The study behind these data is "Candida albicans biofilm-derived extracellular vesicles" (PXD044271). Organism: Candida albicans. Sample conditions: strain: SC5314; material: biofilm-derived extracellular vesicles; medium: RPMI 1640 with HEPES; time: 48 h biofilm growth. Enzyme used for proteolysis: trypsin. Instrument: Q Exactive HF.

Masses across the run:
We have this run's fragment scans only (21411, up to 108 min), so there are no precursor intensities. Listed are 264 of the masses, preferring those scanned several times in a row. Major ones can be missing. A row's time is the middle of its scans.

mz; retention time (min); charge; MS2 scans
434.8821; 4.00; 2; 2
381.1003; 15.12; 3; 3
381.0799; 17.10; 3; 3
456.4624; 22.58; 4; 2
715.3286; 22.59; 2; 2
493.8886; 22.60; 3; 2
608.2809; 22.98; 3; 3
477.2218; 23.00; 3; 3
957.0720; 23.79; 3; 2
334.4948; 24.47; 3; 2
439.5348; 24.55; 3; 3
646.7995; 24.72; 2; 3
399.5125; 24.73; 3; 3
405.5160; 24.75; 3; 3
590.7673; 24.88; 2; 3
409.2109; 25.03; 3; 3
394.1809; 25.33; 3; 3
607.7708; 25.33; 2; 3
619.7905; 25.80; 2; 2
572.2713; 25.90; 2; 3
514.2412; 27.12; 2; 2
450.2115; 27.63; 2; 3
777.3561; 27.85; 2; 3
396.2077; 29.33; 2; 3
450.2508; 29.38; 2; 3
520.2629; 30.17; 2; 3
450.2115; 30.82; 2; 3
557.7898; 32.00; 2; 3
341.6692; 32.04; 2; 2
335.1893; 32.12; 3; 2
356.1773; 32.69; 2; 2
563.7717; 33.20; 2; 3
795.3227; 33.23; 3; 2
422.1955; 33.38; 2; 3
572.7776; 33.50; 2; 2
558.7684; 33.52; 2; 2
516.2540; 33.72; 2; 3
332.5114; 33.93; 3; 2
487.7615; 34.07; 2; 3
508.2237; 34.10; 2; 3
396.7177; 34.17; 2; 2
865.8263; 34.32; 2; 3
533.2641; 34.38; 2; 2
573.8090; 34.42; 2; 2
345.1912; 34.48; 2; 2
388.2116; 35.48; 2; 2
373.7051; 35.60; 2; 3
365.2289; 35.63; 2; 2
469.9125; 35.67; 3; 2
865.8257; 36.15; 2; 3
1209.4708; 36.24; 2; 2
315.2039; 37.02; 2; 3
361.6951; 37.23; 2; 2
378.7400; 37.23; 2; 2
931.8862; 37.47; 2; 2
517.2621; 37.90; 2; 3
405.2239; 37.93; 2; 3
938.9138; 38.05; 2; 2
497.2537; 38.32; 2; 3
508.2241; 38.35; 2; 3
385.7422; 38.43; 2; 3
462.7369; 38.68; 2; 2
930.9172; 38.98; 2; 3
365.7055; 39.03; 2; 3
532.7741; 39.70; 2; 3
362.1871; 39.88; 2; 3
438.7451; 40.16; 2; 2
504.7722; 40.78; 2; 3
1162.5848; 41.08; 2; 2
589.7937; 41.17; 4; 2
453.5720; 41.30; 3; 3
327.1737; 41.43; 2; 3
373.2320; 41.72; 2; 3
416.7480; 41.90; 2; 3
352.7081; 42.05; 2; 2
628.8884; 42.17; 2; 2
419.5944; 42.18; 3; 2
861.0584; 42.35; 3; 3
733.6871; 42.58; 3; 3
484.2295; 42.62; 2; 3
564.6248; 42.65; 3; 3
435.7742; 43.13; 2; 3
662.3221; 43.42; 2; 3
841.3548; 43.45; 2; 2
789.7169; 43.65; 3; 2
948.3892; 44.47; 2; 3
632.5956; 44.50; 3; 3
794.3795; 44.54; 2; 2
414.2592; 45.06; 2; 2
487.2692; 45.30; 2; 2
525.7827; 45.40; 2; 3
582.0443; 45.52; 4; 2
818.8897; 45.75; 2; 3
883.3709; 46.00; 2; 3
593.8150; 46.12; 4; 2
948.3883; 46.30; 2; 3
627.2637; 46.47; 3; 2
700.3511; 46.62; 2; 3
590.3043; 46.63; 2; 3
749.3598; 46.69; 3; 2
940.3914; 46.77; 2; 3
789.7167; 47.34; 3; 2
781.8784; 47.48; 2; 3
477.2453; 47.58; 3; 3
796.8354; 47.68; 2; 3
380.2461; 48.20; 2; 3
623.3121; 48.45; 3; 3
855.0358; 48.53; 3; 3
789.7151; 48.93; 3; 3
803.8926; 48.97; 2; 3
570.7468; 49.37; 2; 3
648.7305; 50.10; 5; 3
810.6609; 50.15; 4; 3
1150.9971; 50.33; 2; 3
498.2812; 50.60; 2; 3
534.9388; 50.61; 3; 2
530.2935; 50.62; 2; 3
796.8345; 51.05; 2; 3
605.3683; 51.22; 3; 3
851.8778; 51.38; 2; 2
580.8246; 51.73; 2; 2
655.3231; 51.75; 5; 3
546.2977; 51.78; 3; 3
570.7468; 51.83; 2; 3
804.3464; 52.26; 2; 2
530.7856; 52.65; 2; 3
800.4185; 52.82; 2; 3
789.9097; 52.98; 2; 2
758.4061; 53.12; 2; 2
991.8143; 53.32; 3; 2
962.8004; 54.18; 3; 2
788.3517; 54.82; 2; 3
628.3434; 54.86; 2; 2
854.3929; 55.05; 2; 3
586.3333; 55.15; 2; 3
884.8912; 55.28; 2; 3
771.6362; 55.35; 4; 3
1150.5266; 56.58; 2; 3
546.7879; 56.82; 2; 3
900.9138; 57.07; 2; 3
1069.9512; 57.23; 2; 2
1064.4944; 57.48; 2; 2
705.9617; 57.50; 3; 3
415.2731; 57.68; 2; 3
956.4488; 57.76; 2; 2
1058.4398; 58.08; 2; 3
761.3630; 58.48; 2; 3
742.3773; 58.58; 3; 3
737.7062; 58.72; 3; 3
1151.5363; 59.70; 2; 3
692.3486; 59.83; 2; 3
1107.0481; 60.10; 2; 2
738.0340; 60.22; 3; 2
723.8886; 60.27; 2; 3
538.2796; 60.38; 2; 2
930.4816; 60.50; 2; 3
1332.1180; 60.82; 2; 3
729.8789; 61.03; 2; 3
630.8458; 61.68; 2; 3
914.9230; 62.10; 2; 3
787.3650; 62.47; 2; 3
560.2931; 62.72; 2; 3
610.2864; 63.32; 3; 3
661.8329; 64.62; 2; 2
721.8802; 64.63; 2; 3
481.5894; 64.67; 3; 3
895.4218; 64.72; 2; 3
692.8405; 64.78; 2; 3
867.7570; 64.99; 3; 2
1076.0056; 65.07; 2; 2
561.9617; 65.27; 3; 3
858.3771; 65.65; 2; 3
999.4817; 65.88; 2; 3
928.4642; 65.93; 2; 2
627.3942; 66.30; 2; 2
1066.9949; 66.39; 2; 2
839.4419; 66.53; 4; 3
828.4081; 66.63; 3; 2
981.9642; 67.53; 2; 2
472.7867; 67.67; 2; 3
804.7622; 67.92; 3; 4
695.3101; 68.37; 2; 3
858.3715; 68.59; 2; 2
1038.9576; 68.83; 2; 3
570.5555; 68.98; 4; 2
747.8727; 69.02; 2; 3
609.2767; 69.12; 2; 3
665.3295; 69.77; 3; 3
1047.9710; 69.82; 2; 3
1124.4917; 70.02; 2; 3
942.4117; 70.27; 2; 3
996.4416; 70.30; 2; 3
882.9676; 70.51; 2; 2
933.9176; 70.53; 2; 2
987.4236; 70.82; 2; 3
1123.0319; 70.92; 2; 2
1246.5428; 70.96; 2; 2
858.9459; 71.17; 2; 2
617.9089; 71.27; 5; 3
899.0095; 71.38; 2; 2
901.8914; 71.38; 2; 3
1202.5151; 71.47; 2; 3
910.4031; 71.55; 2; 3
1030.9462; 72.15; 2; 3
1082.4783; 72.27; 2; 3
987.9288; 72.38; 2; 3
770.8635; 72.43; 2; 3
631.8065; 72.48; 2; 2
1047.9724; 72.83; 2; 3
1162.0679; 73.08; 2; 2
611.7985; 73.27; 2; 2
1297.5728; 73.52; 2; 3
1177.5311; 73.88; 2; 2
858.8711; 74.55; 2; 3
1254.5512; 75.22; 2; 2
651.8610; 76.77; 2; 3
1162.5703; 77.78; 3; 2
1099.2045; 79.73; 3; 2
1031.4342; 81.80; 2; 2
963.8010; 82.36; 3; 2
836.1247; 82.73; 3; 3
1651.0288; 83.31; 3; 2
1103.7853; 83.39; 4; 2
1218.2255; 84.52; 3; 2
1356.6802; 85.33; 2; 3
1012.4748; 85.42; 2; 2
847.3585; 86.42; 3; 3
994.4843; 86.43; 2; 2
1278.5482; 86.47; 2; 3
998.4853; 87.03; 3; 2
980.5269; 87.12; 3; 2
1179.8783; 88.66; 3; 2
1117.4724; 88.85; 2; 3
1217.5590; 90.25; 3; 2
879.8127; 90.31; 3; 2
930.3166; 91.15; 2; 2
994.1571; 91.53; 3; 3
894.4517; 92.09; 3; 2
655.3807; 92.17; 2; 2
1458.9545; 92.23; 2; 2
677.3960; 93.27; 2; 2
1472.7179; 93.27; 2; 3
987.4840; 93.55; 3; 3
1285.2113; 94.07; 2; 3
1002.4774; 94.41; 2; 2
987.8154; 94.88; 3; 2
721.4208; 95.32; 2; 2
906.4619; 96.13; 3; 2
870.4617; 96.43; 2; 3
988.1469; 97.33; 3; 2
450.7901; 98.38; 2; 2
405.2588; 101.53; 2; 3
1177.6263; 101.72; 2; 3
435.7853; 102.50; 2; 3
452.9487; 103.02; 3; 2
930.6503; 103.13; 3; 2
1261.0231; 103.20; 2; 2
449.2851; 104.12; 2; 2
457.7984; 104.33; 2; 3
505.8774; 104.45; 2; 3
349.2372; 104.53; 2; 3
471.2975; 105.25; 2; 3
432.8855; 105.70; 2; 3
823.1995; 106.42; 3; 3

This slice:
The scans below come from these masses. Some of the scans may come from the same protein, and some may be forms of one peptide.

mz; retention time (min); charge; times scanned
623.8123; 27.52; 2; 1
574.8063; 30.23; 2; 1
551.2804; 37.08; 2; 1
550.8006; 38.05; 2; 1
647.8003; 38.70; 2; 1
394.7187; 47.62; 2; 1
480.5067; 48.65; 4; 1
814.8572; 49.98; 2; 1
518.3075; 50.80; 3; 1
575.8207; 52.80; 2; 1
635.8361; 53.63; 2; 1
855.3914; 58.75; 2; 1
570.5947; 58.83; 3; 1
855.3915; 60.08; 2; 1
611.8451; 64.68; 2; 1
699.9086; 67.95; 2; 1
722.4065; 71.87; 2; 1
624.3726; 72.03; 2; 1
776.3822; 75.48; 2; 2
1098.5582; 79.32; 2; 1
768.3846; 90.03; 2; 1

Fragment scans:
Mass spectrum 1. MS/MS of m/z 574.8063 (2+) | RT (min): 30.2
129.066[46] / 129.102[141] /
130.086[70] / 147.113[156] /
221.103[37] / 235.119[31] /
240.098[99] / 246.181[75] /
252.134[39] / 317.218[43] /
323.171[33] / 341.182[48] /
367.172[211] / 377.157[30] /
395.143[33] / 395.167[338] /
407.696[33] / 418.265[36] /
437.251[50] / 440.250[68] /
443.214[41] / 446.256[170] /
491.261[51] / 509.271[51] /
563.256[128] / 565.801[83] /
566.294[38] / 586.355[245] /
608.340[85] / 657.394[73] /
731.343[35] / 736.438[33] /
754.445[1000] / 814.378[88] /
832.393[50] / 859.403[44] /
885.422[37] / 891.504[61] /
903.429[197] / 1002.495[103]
Likeliest peptide: (ac)-SQHPAPATAVK [very high, 99%]
Matched peaks:
y1-H2O 129.102
y1-NH3 130.086
y1 147.113
internal HP 235.119
b2-H2O 240.098
y2 246.181
y3 317.218
internal APAT 341.182
a3 367.172
b3-H2O 377.157
b3 395.167
b8-H2O^2 407.696
y4 418.265
y9-H2O^2 437.251
internal PATAV 440.250
b9-H2O^2 443.214
y9^2 446.256
internal PAPATA 509.271
b5 563.256
precursor-H2O^2 565.801
precursor-NH3^2 566.294
y6 586.355
y7 657.394
b7 731.343
y8-H2O 736.438
y8 754.445
b8-H2O 814.378
b8 832.393
b9-H2O 885.422
y9 891.504
b9 903.429
b10 1002.495

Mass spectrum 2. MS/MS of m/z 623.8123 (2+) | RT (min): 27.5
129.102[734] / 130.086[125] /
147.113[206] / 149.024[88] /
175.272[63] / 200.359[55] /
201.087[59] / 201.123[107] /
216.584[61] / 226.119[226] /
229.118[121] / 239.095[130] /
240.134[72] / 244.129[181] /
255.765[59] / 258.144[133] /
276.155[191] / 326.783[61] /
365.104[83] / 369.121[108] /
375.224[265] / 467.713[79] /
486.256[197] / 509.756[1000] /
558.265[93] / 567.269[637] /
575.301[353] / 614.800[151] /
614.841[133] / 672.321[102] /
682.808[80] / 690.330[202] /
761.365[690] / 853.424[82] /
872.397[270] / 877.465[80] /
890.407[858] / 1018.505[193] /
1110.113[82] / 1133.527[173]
Likeliest peptide: IDKEADAEVEK [very high, 99%]
Matched peaks:
y1-H2O 129.102
y1-NH3 130.086
y1 147.113
internal EA 201.087
a2 201.123
b2 229.118
internal DK 244.129
y2-H2O 258.144
y2 276.155
y3 375.224
b4 486.256
y9^2 509.756
y10-H2O^2 558.265
y10^2 567.269
y5 575.301
precursor-H2O^2 614.800
b6 672.321
y6 690.330
y7 761.365
b8 872.397
y8 890.407
y9 1018.505
y10 1133.527

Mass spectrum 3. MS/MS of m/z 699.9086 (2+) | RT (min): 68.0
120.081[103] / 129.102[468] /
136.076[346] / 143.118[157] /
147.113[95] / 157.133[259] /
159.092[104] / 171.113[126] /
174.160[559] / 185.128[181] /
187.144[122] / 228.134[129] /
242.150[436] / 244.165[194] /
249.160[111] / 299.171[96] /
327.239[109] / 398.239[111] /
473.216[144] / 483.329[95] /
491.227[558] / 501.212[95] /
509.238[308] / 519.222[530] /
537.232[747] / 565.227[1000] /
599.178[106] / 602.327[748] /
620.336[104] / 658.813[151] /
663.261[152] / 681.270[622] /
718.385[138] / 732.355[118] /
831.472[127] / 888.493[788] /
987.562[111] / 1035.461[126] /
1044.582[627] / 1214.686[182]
Likeliest peptide: ALGLGVGLNVNFPK [very high, 99%]
Matched peaks:
immonium F 120.081
y1-H2O 129.102
y1 147.113
a2 157.133
b2 185.128
internal GLG 228.134
b3 242.150
y2 244.165
y6 718.385
y7 831.472
y8 888.493
y9 987.562
y10 1044.582
y12 1214.686

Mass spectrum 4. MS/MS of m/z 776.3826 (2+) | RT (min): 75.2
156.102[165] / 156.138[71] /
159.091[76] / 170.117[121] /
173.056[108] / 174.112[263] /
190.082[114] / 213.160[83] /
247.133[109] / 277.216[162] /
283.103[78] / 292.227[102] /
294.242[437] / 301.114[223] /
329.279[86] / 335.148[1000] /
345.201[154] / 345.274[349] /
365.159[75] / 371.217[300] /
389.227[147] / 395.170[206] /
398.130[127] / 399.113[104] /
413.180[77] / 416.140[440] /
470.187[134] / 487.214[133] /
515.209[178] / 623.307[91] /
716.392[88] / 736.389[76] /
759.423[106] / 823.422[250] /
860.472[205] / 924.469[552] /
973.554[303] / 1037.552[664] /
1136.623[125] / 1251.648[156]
Likeliest peptide: DGQDVLTSLM(ox)ESLK [very high, 99%]
Matched peaks:
b2 173.056
b3-H2O 283.103
b3 301.114
b4-H2O 398.130
b4-NH3 399.113
b4 416.140
a5 487.214
b5 515.209
y5 623.307
y6 736.389
y7-CH4SO 759.423
y7 823.422
y8-CH4SO 860.472
y8 924.469
y9-CH4SO 973.554
y9 1037.552
y10 1136.623
y11 1251.648

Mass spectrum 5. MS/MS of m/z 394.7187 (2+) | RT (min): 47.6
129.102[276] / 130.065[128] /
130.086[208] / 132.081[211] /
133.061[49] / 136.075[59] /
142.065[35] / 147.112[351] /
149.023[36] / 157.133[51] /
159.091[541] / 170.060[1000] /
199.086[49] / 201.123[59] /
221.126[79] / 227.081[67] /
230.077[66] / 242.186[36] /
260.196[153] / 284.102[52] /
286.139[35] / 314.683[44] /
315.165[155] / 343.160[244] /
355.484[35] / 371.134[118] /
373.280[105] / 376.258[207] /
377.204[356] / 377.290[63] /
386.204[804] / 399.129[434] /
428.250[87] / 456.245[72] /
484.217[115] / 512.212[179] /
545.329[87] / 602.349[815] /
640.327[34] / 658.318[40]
Likeliest peptide: WGGDLIK [very high, 99%]
Matched peaks:
y1-H2O 129.102
y1-NH3 130.086
y1 147.112
immonium W 159.091
internal GGD 230.077
y2-H2O 242.186
y2 260.196
internal GDL 286.139
internal GGDL 343.160
y3 373.280
precursor-NH3^2 386.204
y5 545.329
y6 602.349

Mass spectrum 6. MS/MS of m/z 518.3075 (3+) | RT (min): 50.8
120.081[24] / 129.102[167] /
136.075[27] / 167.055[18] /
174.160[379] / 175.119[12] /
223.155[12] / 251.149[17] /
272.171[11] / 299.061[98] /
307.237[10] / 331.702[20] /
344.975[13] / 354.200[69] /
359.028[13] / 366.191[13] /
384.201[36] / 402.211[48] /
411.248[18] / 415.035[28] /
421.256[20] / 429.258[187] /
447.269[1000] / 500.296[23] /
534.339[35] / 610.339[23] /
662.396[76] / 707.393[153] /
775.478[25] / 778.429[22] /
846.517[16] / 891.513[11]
Likeliest peptide: HLGLLQLAPGAHLGR [very high, 99%]
Matched peaks:
y1 175.119
a2 223.155
b2 251.149
b6^2 331.702
y7^2 354.200
b4 421.256
b5 534.339
y6 610.339
b6 662.396
y7 707.393
b7 775.478
y8 778.429
b8 846.517
y9 891.513

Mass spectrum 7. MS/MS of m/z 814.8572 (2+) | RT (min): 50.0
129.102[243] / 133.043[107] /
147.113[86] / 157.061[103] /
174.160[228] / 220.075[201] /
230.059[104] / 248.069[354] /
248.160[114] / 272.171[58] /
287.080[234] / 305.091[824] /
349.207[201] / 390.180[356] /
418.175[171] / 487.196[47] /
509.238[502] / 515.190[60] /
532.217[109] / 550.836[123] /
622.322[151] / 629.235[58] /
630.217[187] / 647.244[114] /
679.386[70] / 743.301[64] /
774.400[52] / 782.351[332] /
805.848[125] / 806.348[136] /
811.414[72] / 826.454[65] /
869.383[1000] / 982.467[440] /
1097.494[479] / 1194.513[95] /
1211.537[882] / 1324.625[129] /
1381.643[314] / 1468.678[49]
Likeliest peptide: C(cam)SGLNDLSC(cam)IC(cam)TTK [very high, 99%]
Matched peaks:
y1-H2O 129.102
a1 133.043
y1 147.113
a2 220.075
b2-H2O 230.059
b2 248.069
y2 248.160
b3-H2O 287.080
b3 305.091
y3 349.207
a4 390.180
b4 418.175
y4 509.238
b5-NH3 515.190
b5 532.217
y5 622.322
b6-H2O 629.235
b6-NH3 630.217
b6 647.244
b7-NH3 743.301
y6 782.351
precursor-H2O^2 805.848
precursor-NH3^2 806.348
y7 869.383
y8 982.467
y9 1097.494
y10-NH3 1194.513
y10 1211.537
y11 1324.625
y12 1381.643
y13 1468.678

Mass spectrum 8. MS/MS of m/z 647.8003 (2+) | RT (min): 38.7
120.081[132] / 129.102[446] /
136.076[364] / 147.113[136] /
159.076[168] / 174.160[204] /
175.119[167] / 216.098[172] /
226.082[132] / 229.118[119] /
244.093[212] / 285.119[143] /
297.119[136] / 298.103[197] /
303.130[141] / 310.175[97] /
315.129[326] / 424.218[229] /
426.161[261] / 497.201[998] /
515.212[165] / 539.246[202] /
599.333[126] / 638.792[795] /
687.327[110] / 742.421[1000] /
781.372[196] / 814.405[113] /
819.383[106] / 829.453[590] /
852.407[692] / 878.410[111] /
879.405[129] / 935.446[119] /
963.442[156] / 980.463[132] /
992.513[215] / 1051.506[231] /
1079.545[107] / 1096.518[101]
Likeliest peptide: QDAQAEIDNYK [very high, 99%]
Matched peaks:
y1-H2O 129.102
immonium Y 136.076
y1 147.113
a2 216.098
b2-H2O 226.082
internal ID 229.118
b2 244.093
b3-H2O 297.119
b3-NH3 298.103
y2 310.175
b3 315.129
y3 424.218
b4-NH3 426.161
b5-NH3 497.201
y4 539.246
precursor-H2O^2 638.792
y6 781.372
y7 852.407
y8-NH3 963.442
y8 980.463
y9 1051.506

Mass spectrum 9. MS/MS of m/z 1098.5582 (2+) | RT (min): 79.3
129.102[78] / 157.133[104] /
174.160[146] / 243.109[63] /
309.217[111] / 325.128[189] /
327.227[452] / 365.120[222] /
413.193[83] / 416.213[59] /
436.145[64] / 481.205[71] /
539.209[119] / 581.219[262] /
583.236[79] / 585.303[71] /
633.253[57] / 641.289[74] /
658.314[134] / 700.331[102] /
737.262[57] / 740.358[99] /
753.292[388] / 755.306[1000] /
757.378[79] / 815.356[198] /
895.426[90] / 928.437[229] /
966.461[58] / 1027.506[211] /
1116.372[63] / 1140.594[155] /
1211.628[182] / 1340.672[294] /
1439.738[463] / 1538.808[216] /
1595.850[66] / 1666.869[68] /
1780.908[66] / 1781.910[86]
Likeliest peptide: SSGLANQVVEALVIDDQFYK [very high, 99%]
Matched peaks:
y1-H2O 129.102
internal NQ 243.109
b5 416.213
y4 585.303
b7-NH3 641.289
b7 658.314
y5 700.331
b8-NH3 740.358
b8 757.378
y6 815.356
y7 928.437
y8 1027.506
y9 1140.594
y10 1211.628
y11 1340.672
y12 1439.738
y13 1538.808
y14 1666.869
y15 1780.908
y15 iso1 1781.910

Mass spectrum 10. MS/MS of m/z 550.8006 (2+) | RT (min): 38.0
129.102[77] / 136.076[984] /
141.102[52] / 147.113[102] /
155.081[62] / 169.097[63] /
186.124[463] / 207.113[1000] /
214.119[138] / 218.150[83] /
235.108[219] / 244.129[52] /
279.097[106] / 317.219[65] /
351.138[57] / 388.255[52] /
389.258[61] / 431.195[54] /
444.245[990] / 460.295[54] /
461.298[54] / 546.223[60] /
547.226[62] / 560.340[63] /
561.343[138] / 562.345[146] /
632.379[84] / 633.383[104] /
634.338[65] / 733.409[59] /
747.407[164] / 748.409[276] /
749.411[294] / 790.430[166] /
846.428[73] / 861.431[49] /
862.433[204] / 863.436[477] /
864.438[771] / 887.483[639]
Likeliest peptide: NVPGVETASVK [very high, 99%]
Matched peaks:
y1-H2O 129.102
y1 147.113
a2 186.124
b2 214.119
y9^2 444.245
y6 634.338
y7 733.409
y8 790.430
y9 887.483

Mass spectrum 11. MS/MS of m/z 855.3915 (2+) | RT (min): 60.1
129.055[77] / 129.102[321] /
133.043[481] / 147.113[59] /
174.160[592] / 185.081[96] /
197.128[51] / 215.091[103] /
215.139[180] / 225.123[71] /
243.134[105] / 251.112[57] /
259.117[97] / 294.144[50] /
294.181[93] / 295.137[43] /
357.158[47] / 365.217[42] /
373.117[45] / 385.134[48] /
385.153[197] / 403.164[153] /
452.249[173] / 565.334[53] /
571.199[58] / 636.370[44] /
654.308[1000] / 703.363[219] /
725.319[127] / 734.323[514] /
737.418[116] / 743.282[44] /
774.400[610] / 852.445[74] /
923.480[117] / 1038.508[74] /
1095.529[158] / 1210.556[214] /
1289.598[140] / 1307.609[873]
Likeliest peptide: EIC(cam)PN(deam)GDADTAISAFK [very high, 99%]
Matched peaks:
y1-H2O 129.102
immonium C(cam) 133.043
y1 147.113
a2 215.139
b2-H2O 225.123
b2 243.134
y2 294.181
y3 365.217
internal C(cam)PN(deam) 373.117
internal PN(deam)GD 385.134
b3-H2O 385.153
b3 403.164
y4 452.249
y5 565.334
internal PN(deam)GDAD 571.199
y6 636.370
y13^2 654.308
y14-H2O^2 725.319
y14^2 734.323
y7 737.418
y8 852.445
y9 923.480
y10 1038.508
y11 1095.529
y12 1210.556
y13-H2O 1289.598
y13 1307.609

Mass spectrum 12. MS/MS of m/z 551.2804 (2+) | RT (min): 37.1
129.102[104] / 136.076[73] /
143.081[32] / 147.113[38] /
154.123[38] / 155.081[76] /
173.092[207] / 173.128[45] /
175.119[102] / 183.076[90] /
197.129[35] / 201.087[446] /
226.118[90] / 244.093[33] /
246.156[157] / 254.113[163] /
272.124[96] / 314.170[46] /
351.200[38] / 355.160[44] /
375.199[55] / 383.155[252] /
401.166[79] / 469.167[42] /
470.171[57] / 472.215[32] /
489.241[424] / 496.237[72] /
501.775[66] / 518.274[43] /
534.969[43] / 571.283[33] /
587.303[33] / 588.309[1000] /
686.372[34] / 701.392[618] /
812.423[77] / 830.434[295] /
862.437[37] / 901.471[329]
Likeliest peptide: EAAEIVNEAR [very high, 99%]
Matched peaks:
internal AA 143.081
a2 173.092
y1 175.119
b2-H2O 183.076
b2 201.087
internal NE 244.093
y2 246.156
b3-H2O 254.113
b3 272.124
internal AEI 314.170
y6^2 351.200
y3 375.199
b4-H2O 383.155
b4 401.166
y4-NH3 472.215
y4 489.241
b5-H2O 496.237
y5-NH3 571.283
y5 588.309
y6 701.392
y7-H2O 812.423
y7 830.434
y8 901.471

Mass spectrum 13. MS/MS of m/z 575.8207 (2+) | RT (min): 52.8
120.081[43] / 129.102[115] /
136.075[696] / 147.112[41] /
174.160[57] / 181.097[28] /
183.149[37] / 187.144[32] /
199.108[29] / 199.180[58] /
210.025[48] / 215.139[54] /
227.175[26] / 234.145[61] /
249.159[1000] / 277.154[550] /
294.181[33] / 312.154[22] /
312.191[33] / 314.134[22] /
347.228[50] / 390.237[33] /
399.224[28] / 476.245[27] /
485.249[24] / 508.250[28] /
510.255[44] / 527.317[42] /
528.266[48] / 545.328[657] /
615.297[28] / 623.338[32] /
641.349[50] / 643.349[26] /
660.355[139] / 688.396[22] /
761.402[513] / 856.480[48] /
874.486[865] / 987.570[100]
Likeliest peptide: YLITDPTLSK [very high, 99%]
Matched peaks:
y1-H2O 129.102
immonium Y 136.075
y1 147.112
internal PT-H2O 181.097
internal IT-CO 187.144
internal PT 199.108
internal LI-CO 199.180
internal IT 215.139
internal LI 227.175
y2 234.145
a2 249.159
b2 277.154
internal PTL-H2O 294.181
internal PTL 312.191
internal TDP 314.134
y3 347.228
b3 390.237
internal PTLS 399.224
y5-H2O 527.317
y5 545.328
y6 660.355
y7 761.402
y8-H2O 856.480
y8 874.486
y9 987.570

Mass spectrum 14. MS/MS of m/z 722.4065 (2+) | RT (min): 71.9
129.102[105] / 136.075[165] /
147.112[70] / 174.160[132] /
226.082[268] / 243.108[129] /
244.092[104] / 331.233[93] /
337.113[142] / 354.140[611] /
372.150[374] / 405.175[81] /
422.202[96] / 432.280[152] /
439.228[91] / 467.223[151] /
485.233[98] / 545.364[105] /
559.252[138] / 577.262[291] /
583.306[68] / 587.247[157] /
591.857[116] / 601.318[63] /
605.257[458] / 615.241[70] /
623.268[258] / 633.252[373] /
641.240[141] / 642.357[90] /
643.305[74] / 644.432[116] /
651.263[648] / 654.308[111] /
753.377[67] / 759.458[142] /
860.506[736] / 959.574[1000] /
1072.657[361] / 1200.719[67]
Likeliest peptide: ENQIVTDVLTAIK [very high, 99%]
Matched peaks:
y1-H2O 129.102
y1 147.112
b2-H2O 226.082
internal NQ 243.108
b2 244.092
y3 331.233
b3-H2O 354.140
b3 372.150
y4 432.280
b4-H2O 467.223
b4 485.233
y5 545.364
y11-H2O^2 591.857
y6 644.432
y7 759.458
y8 860.506
y9 959.574
y10 1072.657
y11 1200.719

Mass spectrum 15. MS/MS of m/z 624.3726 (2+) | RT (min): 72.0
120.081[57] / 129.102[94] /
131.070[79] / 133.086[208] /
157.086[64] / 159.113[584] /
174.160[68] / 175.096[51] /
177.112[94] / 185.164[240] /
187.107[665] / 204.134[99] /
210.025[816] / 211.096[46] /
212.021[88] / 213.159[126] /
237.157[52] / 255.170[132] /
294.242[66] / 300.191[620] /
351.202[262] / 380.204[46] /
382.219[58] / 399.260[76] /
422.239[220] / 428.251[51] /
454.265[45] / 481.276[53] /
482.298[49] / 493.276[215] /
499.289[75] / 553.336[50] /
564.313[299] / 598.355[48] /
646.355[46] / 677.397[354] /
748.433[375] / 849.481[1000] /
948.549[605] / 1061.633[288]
Likeliest peptide: SVIVTALAAAFGK [very high, 99%]
Matched peaks:
immonium F 120.081
y1-H2O 129.102
a2 159.113
internal VI-CO 185.164
b2 187.107
y2 204.134
internal VI 213.159
b3 300.191
y3 351.202
b4 399.260
y4 422.239
b5-H2O 482.298
y5 493.276
b6-H2O 553.336
y6 564.313
y7 677.397
y8 748.433
y9 849.481
y10 948.549
y11 1061.633

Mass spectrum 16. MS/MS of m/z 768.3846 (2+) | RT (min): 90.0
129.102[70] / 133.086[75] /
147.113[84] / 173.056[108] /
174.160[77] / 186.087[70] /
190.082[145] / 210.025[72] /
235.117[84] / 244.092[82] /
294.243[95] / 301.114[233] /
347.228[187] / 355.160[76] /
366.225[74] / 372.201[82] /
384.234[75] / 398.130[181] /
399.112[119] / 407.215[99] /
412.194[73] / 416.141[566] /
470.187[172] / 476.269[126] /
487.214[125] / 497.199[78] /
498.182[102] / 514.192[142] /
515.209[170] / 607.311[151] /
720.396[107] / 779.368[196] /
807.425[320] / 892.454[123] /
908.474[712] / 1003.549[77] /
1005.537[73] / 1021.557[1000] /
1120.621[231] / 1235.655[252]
Against scan 4, the neutral mass is about 16.00 Da lighter. Recurring here: scan 4's b2, b3, b4 and b5. Shifted by that mass: scan 4's y5 to 607.311, y6 to 720.396, y7 to 807.425, y8 to 908.474, y9 to 1021.557.
Likeliest peptide: DGQDVLTSLMESLK [very high, 99%]
Matched peaks:
y1-H2O 129.102
y1 147.113
b2 173.056
internal GQ 186.087
internal QD 244.092
b3 301.114
y3 347.228
b4-H2O 398.130
b4-NH3 399.112
b4 416.141
y4 476.269
a5 487.214
b5-H2O 497.199
b5-NH3 498.182
b5 515.209
y5 607.311
y6 720.396
y7 807.425
y8 908.474
y9-H2O 1003.549
y9 1021.557
y10 1120.621
y11 1235.655

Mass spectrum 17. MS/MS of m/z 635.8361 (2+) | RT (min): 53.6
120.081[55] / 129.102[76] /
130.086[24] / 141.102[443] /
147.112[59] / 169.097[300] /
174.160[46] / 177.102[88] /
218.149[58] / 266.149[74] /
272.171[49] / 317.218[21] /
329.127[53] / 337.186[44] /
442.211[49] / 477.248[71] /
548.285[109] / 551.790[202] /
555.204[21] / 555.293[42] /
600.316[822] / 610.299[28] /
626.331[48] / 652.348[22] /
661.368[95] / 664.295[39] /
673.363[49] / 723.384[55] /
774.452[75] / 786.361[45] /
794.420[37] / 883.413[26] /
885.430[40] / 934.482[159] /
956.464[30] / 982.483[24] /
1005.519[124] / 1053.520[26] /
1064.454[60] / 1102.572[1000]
Likeliest peptide: APPAC(cam)LLAC(cam)VAK [very high, 99%]
Matched peaks:
y1-H2O 129.102
y1-NH3 130.086
a2 141.102
y1 147.112
b2 169.097
y2 218.149
b3 266.149
y3 317.218
internal PAC(cam) 329.127
b4 337.186
internal PAC(cam)L 442.211
y4 477.248
y5 548.285
y10^2 551.790
internal PAC(cam)LL 555.293
y11^2 600.316
b6 610.299
internal PAC(cam)LLA 626.331
internal PPAC(cam)LL 652.348
y6 661.368
b7 723.384
y7 774.452
b8 794.420
y8 934.482
y9 1005.519
b10 1053.520
y10 1102.572

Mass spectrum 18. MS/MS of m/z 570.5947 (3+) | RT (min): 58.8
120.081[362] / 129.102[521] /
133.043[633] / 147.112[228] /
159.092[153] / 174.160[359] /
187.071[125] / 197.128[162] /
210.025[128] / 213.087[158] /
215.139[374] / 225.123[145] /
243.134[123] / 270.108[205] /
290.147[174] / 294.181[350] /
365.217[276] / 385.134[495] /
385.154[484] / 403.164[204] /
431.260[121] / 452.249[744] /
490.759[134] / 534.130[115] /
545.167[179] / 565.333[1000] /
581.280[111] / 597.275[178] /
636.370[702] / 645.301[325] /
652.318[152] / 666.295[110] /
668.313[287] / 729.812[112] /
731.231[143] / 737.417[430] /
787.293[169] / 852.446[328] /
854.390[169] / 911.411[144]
Same neutral mass as scan 11, in a different charge state. The peaks in common include scan 11's y1, y2, y3, y4, y5, y6, y7 and y8.
Likeliest peptide: EIC(cam)PN(deam)GDADTAISAFK [high, 90%]
Matched peaks:
immonium F 120.081
y1-H2O 129.102
immonium C(cam) 133.043
y1 147.112
internal DA 187.071
internal PN(deam) 213.087
a2 215.139
b2-H2O 225.123
b2 243.134
internal PN(deam)G 270.108
y2 294.181
y3 365.217
internal PN(deam)GD 385.134
b3-H2O 385.154
b3 403.164
y4 452.249
y5 565.333
y6 636.370
y13-H2O^2 645.301
y7 737.417
b7 787.293
y8 852.446

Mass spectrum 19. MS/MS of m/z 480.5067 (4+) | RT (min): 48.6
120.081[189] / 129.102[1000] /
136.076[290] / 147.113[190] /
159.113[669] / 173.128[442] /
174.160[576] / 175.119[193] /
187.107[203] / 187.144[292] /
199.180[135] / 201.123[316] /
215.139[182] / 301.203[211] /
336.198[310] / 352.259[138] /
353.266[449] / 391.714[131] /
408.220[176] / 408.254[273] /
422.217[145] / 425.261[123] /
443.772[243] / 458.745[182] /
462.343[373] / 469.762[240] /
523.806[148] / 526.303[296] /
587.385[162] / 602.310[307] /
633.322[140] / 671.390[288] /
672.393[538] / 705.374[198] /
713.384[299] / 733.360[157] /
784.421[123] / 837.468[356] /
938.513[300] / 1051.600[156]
Likeliest peptide: IDKEADAEVEKELTSIK as its M+1 isotope [low, 60%]; or something else [low, 40%]
Matched peaks:
y1-H2O 129.102
y1 147.113
a2 201.123
y9^2 523.806
y16^3 602.310
y6-H2O 672.393

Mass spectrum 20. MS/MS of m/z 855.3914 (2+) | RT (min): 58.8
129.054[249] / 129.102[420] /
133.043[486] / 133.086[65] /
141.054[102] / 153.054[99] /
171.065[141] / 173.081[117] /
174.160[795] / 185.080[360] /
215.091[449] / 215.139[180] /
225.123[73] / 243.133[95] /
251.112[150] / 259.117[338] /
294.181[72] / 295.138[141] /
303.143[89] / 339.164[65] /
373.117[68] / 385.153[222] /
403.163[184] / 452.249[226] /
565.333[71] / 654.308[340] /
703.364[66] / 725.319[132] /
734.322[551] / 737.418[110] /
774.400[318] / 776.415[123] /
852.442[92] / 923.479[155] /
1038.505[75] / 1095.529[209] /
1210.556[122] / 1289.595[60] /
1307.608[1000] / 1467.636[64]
The same precursor as scan 11. Recurring here: that scan's y8, y9, y10, y11, y12, y13, y13^2 and y14^2.
Likeliest peptide: EIC(cam)PN(deam)GDADTAISAFK [very high, 99%]
Matched peaks:
y1-H2O 129.102
immonium C(cam) 133.043
a2 215.139
b2-H2O 225.123
b2 243.133
y2 294.181
internal C(cam)PN(deam) 373.117
b3-H2O 385.153
b3 403.163
y4 452.249
y5 565.333
y13^2 654.308
y14-H2O^2 725.319
y14^2 734.322
y7 737.418
y8 852.442
y9 923.479
y10 1038.505
y11 1095.529
y12 1210.556
y13-H2O 1289.595
y13 1307.608
y14 1467.636

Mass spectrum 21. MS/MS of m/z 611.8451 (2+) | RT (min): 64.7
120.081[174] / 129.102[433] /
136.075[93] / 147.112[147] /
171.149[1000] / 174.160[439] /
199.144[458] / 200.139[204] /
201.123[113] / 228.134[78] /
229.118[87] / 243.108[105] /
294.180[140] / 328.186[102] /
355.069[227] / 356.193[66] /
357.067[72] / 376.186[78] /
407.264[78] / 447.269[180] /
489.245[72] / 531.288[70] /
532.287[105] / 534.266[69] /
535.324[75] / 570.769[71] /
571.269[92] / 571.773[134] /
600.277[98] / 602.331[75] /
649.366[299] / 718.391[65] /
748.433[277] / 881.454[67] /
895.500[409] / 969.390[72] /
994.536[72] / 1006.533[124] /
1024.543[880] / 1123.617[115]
Likeliest peptide: VVEFVNQIFK [very high, 99%]
Matched peaks:
immonium F 120.081
y1-H2O 129.102
y1 147.112
a2 171.149
b2 199.144
internal VE-CO 201.123
internal VE 229.118
internal NQ 243.108
y2 294.180
b3 328.186
internal NQI 356.193
internal VEF 376.186
y3 407.264
internal FVNQ 489.245
y4 535.324
y5 649.366
y6 748.433
y7 895.500
y8-H2O 1006.533
y8 1024.543
y9 1123.617

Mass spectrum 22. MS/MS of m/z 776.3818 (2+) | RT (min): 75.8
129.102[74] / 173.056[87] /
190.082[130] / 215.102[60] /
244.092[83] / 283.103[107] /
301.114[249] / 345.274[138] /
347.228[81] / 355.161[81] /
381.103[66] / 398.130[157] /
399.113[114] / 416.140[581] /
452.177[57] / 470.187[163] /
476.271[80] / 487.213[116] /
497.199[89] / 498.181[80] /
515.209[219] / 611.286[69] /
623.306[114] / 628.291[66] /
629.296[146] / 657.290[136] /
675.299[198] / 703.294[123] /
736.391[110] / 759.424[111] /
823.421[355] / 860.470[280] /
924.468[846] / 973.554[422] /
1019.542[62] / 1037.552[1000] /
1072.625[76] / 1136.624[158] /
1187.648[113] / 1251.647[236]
The same precursor as scan 4. The peaks in common include scan 4's b5, y5, y6, y7, y8, y9, y10 and y11.
Likeliest peptide: DGQDVLTSLM(ox)ESLK [very high, 99%]
Matched peaks:
y1-H2O 129.102
b2 173.056
internal DV 215.102
internal QD 244.092
b3-H2O 283.103
b3 301.114
y3 347.228
b4-H2O 398.130
b4-NH3 399.113
b4 416.140
y4 476.271
a5 487.213
b5-H2O 497.199
b5-NH3 498.181
b5 515.209
y5 623.306
b6 628.291
y6 736.391
y7-CH4SO 759.424
y7 823.421
y8-CH4SO 860.470
y8 924.468
y9-CH4SO 973.554
y9-H2O 1019.542
y9 1037.552
y10-CH4SO 1072.625
y10 1136.624
y11-CH4SO 1187.648
y11 1251.647

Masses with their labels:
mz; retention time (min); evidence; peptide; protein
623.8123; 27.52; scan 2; IDKEADAEVEK; VMA10
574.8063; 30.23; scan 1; (ac)-SQHPAPATAVK; VPS21
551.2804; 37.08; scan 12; EAAEIVNEAR; VMA10
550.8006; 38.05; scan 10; NVPGVETASVK; RPL4B
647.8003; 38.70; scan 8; QDAQAEIDNYK; VMA10
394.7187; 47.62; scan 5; WGGDLIK; Opaque-phase-specific protein OP4 (Q5A470)
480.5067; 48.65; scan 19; IDKEADAEVEKELTSIK as its M+1 isotope (uncertain); VMA10, if the peptide is right
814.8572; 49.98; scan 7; C(cam)SGLNDLSC(cam)IC(cam)TTK; SSR1
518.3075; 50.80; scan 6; HLGLLQLAPGAHLGR; RPL4B
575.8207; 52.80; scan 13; YLITDPTLSK; Opaque-phase-specific protein OP4 (Q5A470)
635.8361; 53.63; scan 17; APPAC(cam)LLAC(cam)VAK; SSR1
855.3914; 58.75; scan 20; EIC(cam)PN(deam)GDADTAISAFK; SSR1
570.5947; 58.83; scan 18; EIC(cam)PN(deam)GDADTAISAFK; SSR1
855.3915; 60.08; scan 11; EIC(cam)PN(deam)GDADTAISAFK; SSR1
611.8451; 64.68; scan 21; VVEFVNQIFK; PHO100
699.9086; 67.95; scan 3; ALGLGVGLNVNFPK; PHO100
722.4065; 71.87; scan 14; ENQIVTDVLTAIK; Opaque-phase-specific protein OP4 (Q5A470)
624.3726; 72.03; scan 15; SVIVTALAAAFGK; Opaque-phase-specific protein OP4 (Q5A470)
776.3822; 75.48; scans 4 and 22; DGQDVLTSLM(ox)ESLK; Opaque-phase-specific protein OP4 (Q5A470)
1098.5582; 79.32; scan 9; SSGLANQVVEALVIDDQFYK; Opaque-phase-specific protein OP4 (Q5A470)
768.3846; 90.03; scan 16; DGQDVLTSLMESLK; Opaque-phase-specific protein OP4 (Q5A470)

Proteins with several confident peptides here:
- Scans 2, 8 and 12: 3 peptides of V-type proton ATPase subunit G (VMA10, Q59U85). These scans cover residues 14-23, 35-45 and 66-76 of its 113 residues. Scan 19 may belong here too.
- Scans 3 and 21: 2 peptides of Pho100p (PHO100, Q59WE5). These scans cover residues 195-204 and 212-225 of its 323 residues.
- Scans 4, 5, 9, 13, 14, 15, 16 and 22: 6 peptides of Opaque-phase-specific protein OP4 (CAALFM_C405580CA, Q5A470). These scans cover residues 67-79, 90-99, 196-236 and 274-286 of its 328 residues.
- Scans 6 and 10: 2 peptides of Large ribosomal subunit protein uL4 (RPL4B, A0A1D8PFV1). These scans cover residues 222-247 of its 363 residues.
- Scans 7, 11, 17, 18 and 20: 3 peptides of Covalently-linked cell wall protein 14 (SSR1, Q5AFN8). These scans cover residues 23-34, 41-54 and 64-79 of its 234 residues.